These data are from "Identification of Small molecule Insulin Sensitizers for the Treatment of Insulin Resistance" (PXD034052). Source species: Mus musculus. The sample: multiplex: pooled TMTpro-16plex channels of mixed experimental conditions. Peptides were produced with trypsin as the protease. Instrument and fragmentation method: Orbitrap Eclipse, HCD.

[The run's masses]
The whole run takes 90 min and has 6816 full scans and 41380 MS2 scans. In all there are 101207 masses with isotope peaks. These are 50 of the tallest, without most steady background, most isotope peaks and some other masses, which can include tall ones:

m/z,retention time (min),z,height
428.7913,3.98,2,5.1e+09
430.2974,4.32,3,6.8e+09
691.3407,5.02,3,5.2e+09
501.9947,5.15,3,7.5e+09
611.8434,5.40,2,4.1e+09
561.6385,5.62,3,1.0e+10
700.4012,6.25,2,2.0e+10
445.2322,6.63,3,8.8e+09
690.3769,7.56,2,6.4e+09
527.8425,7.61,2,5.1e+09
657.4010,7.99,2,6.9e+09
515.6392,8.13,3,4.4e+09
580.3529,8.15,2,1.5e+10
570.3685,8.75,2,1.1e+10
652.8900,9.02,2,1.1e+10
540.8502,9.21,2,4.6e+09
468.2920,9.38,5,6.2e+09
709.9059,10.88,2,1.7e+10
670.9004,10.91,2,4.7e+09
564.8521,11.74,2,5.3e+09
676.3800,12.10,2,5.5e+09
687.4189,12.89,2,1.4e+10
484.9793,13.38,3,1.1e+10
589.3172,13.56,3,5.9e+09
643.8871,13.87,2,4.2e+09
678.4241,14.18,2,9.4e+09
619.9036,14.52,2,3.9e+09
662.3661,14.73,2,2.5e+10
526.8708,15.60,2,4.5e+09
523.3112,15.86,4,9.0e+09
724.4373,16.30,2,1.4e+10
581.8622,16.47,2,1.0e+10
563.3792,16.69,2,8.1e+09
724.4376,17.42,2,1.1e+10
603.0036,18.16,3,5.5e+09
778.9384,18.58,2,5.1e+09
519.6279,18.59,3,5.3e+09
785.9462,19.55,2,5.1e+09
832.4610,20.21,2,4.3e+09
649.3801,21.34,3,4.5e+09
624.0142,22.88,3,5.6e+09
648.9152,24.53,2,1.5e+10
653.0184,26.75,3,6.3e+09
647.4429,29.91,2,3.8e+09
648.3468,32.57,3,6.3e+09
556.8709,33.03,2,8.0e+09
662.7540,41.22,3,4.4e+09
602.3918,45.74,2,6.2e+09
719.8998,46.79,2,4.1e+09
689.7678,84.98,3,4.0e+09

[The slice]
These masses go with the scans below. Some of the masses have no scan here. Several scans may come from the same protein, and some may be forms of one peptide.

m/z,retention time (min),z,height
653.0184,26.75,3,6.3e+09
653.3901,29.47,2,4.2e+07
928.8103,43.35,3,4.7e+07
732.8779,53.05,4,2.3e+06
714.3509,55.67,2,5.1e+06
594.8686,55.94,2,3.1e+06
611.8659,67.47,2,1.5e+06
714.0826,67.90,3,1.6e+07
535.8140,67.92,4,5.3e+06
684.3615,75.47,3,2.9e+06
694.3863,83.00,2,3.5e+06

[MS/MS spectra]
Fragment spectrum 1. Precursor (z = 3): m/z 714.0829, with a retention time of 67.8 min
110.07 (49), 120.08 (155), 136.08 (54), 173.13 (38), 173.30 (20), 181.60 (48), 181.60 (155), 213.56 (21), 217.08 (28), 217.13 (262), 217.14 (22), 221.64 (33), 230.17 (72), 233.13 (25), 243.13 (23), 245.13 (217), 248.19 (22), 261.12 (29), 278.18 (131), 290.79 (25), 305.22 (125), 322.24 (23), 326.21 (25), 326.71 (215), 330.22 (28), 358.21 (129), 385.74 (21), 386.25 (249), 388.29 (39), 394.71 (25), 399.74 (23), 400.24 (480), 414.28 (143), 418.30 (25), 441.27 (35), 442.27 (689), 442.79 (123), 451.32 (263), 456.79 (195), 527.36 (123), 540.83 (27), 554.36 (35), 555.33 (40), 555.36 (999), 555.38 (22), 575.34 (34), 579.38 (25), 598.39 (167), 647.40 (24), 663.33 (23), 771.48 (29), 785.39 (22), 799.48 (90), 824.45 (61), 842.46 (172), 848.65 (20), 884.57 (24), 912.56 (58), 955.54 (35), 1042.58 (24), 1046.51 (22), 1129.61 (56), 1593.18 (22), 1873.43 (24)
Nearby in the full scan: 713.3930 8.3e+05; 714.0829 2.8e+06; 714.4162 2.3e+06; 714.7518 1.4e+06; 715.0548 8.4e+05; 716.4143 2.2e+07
Peptide: (tmtpro)-HIPFLVSSIEDFK(tmtpro)
Probability correct: 99%
Assigned peaks: y1 +K(tmtpro) at 451.32, y2 +F at 598.39, y4 +ED at 842.46, y5 +I at 955.54, y6 +S at 1042.58, y7 +S at 1129.61, b1 +(tmtpro)-H at 442.27, b1^2+ at 221.64, b2 +I at 555.36, b2^2+ at 278.18, b3^2+ +P at 326.71, b4 +F at 799.48, b4^2+ at 400.24, b5 +L at 912.56, b5^2+ at 456.79, y4-H2O at 824.45, b7-H2O^2+ at 540.83, a1 at 414.28, a2 at 527.36, a4 at 771.48, a5 at 884.57, int PF-CO at 217.13, int IE at 243.13, int PF at 245.13, int IPF at 358.21, H immonium at 110.07, F immonium at 120.08, intact tag at 305.22

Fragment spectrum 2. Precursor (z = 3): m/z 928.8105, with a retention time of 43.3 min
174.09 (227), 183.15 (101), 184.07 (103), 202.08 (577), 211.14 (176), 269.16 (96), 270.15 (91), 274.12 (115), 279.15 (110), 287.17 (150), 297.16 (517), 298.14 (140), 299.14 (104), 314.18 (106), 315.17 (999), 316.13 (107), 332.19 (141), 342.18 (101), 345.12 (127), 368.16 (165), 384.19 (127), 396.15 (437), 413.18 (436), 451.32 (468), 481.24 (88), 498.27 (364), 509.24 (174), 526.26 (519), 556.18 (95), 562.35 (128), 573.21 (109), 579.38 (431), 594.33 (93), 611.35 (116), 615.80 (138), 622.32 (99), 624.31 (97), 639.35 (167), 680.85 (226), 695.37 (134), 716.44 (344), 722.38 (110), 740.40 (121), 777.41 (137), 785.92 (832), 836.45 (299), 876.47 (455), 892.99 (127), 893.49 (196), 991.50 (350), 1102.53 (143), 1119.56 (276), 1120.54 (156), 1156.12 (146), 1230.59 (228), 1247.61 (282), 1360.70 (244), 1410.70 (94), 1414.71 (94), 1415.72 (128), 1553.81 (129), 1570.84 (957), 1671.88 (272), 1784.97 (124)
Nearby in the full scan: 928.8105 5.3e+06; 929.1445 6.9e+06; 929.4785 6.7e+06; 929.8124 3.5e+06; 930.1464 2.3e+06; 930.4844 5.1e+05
Peptide: NSLC(cam)PSGGNILTPLLQQDC(cam)HQK(tmtpro)
Probability correct: 99%
Assigned peaks: y1 +K(tmtpro) at 451.32, y2 +Q at 579.38, y3 +H at 716.44, y4 +C(cam) at 876.47, y5 +D at 991.50, y6 +Q at 1119.56, y7 +Q at 1247.61, y7^2+ at 624.31, y8 +L at 1360.70, y8^2+ at 680.85, y10 +PL at 1570.84, y10^2+ at 785.92, y11 +T at 1671.88, y11^2+ at 836.45, y12 +L at 1784.97, y12^2+ at 892.99, b2 +NS at 202.08, b3 +L at 315.17, y2-NH3 at 562.35, y6-NH3 at 1102.53, y7-NH3 at 1230.59, y7-NH3^2+ at 615.80, y10-NH3 at 1553.81, y10-NH3^2+ at 777.41, b2-H2O at 184.07, b3-H2O at 297.16, b3-NH3 at 298.14, a2 at 174.09, a3 at 287.17, int PL-CO at 183.15, int PL at 211.14, int LC(cam) at 274.12, int PSGG at 299.14, int SGGN at 316.13, int GGNI at 342.18, int C(cam)PS at 345.12, int PSGGN at 413.18, int PSGGNI at 526.26, int PLLQQD at 695.37, y12^2+ 13C at 893.49

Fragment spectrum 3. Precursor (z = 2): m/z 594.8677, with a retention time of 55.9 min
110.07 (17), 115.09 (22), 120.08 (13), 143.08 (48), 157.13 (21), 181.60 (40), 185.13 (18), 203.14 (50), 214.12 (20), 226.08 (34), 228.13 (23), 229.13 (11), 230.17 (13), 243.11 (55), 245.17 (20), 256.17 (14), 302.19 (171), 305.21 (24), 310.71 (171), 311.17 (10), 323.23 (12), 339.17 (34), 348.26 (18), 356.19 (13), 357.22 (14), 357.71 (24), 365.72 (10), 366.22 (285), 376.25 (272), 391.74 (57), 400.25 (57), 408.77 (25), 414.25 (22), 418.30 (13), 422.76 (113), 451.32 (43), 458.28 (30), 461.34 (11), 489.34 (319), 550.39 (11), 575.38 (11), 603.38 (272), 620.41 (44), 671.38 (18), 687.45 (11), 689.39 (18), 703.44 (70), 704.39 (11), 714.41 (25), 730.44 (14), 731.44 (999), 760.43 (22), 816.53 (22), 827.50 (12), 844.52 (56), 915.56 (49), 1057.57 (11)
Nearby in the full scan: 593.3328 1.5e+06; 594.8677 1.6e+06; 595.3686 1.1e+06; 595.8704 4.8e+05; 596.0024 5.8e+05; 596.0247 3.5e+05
Peptide: (tmtpro)-AINQIAAAL
Probability correct: 99%
Assigned peaks: y2 +AL at 203.14, b1 +(tmtpro)-A at 376.25, b2 +I at 489.34, b3 +N at 603.38, b4 +Q at 731.44, b5 +I at 844.52, b6 +A at 915.56, y2-H2O at 185.13, y3-H2O at 256.17, b4-NH3 at 714.41, b5-NH3 at 827.50, a1 at 348.26, a2 at 461.34, a3 at 575.38, a4 at 703.44, a5 at 816.53, int AA-CO at 115.09, int AA at 143.08, int AAA at 214.12, int IN at 228.13, int NQ at 243.11, int INQ at 356.19, intact tag at 305.21

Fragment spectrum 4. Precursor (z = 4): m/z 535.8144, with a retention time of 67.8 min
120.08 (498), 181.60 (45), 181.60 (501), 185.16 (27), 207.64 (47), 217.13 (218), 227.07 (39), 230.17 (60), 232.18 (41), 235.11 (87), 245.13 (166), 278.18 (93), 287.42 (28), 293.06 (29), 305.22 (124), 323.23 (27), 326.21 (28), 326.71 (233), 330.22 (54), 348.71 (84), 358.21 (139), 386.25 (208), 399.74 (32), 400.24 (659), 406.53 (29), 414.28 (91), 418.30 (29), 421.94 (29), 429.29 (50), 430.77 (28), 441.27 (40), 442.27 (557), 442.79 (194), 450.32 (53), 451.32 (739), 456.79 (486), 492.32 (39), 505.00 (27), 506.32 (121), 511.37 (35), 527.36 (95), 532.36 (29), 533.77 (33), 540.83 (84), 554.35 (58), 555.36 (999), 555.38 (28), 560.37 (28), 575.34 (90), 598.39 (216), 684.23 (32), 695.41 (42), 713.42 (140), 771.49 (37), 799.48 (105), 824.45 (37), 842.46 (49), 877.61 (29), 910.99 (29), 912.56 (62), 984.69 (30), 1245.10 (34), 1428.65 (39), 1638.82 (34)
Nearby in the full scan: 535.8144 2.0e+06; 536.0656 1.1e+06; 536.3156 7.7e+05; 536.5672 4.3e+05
The same neutral mass as scan 1, at another charge and at about the same time. The peaks in common include that scan's b3^2+, b4, b4^2+, b5, b5^2+, y1, y2 and y4.
Peptide: (tmtpro)-HIPFLVSSIEDFK(tmtpro)
Probability correct: 99%
Assigned peaks: y1 +K(tmtpro) at 451.32, y2 +F at 598.39, y3 +D at 713.42, y4 +E at 842.46, b1 +(tmtpro)-H at 442.27, b2 +I at 555.36, b2^2+ at 278.18, b3^2+ +P at 326.71, b4 +F at 799.48, b4^2+ at 400.24, b5 +L at 912.56, b5^2+ at 456.79, b6^2+ +V at 506.32, y3-H2O at 695.41, y4-H2O at 824.45, b7-H2O^2+ at 540.83, a1 at 414.28, a2 at 527.36, a4 at 771.49, int PF-CO at 217.13, int PF at 245.13, int IPF at 358.21, F immonium at 120.08, intact tag at 305.22

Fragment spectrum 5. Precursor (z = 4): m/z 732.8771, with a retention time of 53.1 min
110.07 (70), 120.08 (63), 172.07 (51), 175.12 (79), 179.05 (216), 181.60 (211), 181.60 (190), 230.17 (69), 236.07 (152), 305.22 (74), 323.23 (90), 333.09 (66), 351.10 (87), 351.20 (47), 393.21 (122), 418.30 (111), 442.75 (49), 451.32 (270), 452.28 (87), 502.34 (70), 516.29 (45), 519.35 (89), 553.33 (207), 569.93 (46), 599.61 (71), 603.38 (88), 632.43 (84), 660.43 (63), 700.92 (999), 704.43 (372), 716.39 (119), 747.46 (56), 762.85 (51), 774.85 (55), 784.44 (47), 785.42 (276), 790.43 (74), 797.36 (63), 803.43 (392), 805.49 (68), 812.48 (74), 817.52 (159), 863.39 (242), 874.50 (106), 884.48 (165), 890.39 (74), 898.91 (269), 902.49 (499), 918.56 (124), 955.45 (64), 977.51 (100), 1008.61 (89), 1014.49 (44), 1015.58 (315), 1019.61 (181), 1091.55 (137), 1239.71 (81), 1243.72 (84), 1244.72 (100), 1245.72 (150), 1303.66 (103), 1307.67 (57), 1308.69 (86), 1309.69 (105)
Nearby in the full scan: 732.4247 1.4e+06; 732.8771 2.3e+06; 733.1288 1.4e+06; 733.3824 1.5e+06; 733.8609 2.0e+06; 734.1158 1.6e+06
Peptide: (tmtpro)-TFHETLNC(cam)C(cam)GSNALTTLTTTILR
Probability correct: 98%
Assigned peaks: y1 +R at 175.12, y4 +TIL at 502.34, y5 +T at 603.38, y6 +T at 704.43, y7 +L at 817.52, y8 +T at 918.56, y9 +T at 1019.61, b2 +(tmtpro)-TF at 553.33, b10^2+ at 762.85, b12^2+ +SN at 863.39, b13^2+ +A at 898.91, b14^2+ +L at 955.45, b11-H2O^2+ at 797.36, b13-NH3^2+ at 890.39, H immonium at 110.07, F immonium at 120.08, intact tag at 305.22

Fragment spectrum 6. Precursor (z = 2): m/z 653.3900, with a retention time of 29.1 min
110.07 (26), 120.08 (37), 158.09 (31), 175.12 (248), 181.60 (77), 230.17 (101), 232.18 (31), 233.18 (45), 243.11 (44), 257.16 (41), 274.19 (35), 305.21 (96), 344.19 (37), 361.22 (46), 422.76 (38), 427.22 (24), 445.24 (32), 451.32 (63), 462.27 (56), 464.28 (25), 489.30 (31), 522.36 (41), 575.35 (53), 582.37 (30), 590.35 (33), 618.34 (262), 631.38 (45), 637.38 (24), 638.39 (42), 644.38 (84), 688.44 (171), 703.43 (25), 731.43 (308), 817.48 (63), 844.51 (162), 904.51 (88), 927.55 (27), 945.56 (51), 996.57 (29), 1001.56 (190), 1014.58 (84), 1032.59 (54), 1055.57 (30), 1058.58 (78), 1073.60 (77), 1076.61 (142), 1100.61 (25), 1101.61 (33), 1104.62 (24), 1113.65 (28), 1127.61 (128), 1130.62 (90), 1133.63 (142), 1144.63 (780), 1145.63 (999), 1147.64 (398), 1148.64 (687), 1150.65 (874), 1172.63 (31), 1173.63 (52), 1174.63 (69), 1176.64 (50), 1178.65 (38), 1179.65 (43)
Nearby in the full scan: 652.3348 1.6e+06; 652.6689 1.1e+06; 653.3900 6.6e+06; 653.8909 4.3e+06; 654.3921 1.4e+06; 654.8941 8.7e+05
Peptide: (tmtpro)-PSELLTSVR
Probability correct: 99%
Assigned peaks: y1 +R at 175.12, y2 +V at 274.19, y3 +S at 361.22, y4 +T at 462.27, y5 +L at 575.35, y6 +L at 688.44, y7 +E at 817.48, y8 +S at 904.51, b2 +(tmtpro)-PS at 489.30, b3 +E at 618.34, b4 +L at 731.43, b5 +L at 844.51, b6 +T at 945.56, b7 +S at 1032.59, y1-NH3 at 158.09, y2-NH3 at 257.16, y3-NH3 at 344.19, y4-NH3 at 445.24, b6-H2O at 927.55, b7-H2O at 1014.58, b8-H2O at 1113.65, a3 at 590.35, a4 at 703.43, prec-H2O^2+ at 644.38, intact tag at 305.21

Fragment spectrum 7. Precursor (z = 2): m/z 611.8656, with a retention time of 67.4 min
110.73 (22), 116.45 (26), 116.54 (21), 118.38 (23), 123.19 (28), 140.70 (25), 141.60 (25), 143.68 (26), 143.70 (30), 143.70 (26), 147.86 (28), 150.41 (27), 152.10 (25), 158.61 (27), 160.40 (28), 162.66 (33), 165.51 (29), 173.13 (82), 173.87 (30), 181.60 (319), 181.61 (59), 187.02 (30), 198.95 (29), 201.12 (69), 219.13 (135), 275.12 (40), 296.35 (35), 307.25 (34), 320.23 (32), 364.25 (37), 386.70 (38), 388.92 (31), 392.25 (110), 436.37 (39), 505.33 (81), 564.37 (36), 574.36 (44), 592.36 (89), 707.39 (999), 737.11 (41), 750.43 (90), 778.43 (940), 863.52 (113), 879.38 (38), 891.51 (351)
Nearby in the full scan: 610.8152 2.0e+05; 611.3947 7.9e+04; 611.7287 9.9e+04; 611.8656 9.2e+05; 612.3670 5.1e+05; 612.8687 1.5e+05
Peptide: (tmtpro)-SLSDALISL
Probability correct: 99%
Assigned peaks: y2 +SL at 219.13, b1 +(tmtpro)-S at 392.25, b2 +L at 505.33, b3 +S at 592.36, b4 +D at 707.39, b5 +A at 778.43, b6 +L at 891.51, y2-H2O at 201.12, b3-H2O at 574.36, a1 at 364.25, a3 at 564.37, a5 at 750.43, a6 at 863.52

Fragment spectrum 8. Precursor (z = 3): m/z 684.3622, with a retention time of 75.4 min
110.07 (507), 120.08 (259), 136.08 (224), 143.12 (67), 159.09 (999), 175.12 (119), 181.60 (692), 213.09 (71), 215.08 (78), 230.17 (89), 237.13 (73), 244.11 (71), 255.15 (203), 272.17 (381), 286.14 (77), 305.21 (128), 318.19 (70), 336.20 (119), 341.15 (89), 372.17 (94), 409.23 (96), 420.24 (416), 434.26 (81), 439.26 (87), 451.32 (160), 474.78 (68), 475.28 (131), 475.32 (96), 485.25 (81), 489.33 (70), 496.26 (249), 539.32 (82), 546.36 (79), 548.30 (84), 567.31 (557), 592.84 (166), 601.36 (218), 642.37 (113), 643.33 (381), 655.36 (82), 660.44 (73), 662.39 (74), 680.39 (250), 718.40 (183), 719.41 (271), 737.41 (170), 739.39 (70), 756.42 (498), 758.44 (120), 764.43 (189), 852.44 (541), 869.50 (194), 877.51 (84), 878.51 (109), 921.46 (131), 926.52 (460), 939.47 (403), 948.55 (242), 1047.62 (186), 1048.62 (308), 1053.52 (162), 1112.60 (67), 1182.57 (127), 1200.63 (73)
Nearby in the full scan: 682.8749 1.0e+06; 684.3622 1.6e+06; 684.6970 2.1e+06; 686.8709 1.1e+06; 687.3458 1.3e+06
Peptide: (tmtpro)-DFLGDSWGILFSHPR
Probability correct: 99%
Assigned peaks: y1 +R at 175.12, y2 +P at 272.17, y3 +H at 409.23, y4 +S at 496.26, y5 +F at 643.33, y6 +L at 756.42, y7 +I at 869.50, y8 +G at 926.52, y9 +W at 1112.60, b1 +(tmtpro)-D at 420.24, b2 +F at 567.31, b3 +L at 680.39, b4 +G at 737.41, b5 +D at 852.44, b6 +S at 939.47, b8 +WG at 1182.57, y2-NH3 at 255.15, y6-NH3 at 739.39, b3-H2O at 662.39, b4-H2O at 719.41, b6-H2O at 921.46, a2 at 539.32, int WG at 244.11, int LGD at 286.14, int FSH at 372.17, int LFSH at 485.25, H immonium at 110.07, F immonium at 120.08, W immonium at 159.09, intact tag at 305.21

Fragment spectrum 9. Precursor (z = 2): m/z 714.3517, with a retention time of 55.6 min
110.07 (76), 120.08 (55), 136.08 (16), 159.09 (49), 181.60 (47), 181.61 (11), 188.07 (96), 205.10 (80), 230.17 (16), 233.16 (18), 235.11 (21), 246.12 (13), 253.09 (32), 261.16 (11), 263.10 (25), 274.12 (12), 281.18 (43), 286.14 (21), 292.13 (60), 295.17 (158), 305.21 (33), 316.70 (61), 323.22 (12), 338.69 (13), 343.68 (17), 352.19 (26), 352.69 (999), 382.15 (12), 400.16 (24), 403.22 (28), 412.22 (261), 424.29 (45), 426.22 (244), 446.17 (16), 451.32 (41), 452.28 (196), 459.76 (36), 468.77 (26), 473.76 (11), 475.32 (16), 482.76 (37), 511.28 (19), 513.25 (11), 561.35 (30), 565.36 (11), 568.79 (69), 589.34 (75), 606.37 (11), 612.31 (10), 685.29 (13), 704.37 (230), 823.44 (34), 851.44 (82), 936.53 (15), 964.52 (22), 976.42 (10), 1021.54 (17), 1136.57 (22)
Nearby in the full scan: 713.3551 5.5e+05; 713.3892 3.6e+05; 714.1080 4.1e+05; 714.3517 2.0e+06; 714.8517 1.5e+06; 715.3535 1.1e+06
Peptide: (tmtpro)-FHDFLGDSW
Probability correct: 99%
Assigned peaks: y1 +W at 205.10, y2 +S at 292.13, y8 at 976.42, b1 +(tmtpro)-F at 452.28, b2 +H at 589.34, b3 +D at 704.37, b4 +F at 851.44, b4^2+ at 426.22, b5 +L at 964.52, b5^2+ at 482.76, b6 +G at 1021.54, b6^2+ at 511.28, b7 +D at 1136.57, b7^2+ at 568.79, b8^2+ +S at 612.31, y2-H2O at 274.12, y4-H2O at 446.17, b5-H2O^2+ at 473.76, a1 at 424.29, a2 at 561.35, a4 at 823.44, a5 at 936.53, int LGD at 286.14, int HDF at 400.16, int HDFL at 513.25, H immonium at 110.07, F immonium at 120.08, W immonium at 159.09, intact tag at 305.21

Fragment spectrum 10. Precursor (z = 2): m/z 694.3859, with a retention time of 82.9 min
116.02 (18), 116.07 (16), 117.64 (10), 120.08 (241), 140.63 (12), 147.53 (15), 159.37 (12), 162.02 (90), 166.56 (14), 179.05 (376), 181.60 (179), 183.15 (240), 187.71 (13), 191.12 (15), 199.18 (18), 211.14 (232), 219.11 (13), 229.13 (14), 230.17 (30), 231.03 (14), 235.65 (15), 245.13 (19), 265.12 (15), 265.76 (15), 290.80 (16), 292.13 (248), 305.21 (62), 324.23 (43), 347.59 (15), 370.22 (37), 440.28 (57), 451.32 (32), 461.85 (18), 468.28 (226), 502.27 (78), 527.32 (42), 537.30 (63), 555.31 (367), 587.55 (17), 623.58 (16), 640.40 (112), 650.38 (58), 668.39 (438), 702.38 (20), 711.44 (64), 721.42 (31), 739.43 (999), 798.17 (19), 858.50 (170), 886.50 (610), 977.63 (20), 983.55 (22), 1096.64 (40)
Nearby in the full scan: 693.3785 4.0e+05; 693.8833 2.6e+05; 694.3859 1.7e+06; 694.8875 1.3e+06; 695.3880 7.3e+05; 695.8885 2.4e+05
Peptide: (tmtpro)-YSIAFPLLC(cam)
Probability correct: 99%
Assigned peaks: y1 +C(cam) at 179.05, y2 +L at 292.13, y4 +PL at 502.27, b1 +(tmtpro)-Y at 468.28, b2 +S at 555.31, b3 +I at 668.39, b4 +A at 739.43, b5 +F at 886.50, b6 +P at 983.55, b7 +L at 1096.64, b2-H2O at 537.30, b3-H2O at 650.38, b4-H2O at 721.42, a1 at 440.28, a2 at 527.32, a3 at 640.40, a4 at 711.44, a5 at 858.50, int PL-CO at 183.15, int AF-CO at 191.12, int PL at 211.14, int AF at 219.11, int FP at 245.13, int PLL at 324.23, F immonium at 120.08, intact tag at 305.21

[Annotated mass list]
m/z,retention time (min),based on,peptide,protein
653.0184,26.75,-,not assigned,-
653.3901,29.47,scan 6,(tmtpro)-PSELLTSVR,Nckap1
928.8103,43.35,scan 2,NSLC(cam)PSGGNILTPLLQQDC(cam)HQK(tmtpro),Cd81
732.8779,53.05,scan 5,(tmtpro)-TFHETLNC(cam)C(cam)GSNALTTLTTTILR,Cd81
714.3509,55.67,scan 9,(tmtpro)-FHDFLGDSW,Prdx6
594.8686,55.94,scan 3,(tmtpro)-AINQIAAAL,Nckap1
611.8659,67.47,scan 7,(tmtpro)-SLSDALISL,Nckap1
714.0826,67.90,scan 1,(tmtpro)-HIPFLVSSIEDFK(tmtpro),Nckap1
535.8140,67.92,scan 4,(tmtpro)-HIPFLVSSIEDFK(tmtpro),Nckap1
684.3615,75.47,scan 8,(tmtpro)-DFLGDSWGILFSHPR,Prdx6
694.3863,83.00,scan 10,(tmtpro)-YSIAFPLLC(cam),Nckap1

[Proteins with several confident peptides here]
- Scans 1, 3, 4, 6, 7 and 10: 5 peptides of Nck-associated protein 1 (Nckap1, P28660). These scans cover residues 202-210, 565-573, 736-744, 931-943 and 1035-1043 of its 1128 residues.
- Scans 2 and 5: 2 peptides of CD81 antigen (Cd81, P35762). These scans cover residues 149-193 of its 236 residues.
- Scans 8 and 9: 2 peptides of Peroxiredoxin-6 (Prdx6, O08709). These scans cover residues 25-41 of its 224 residues.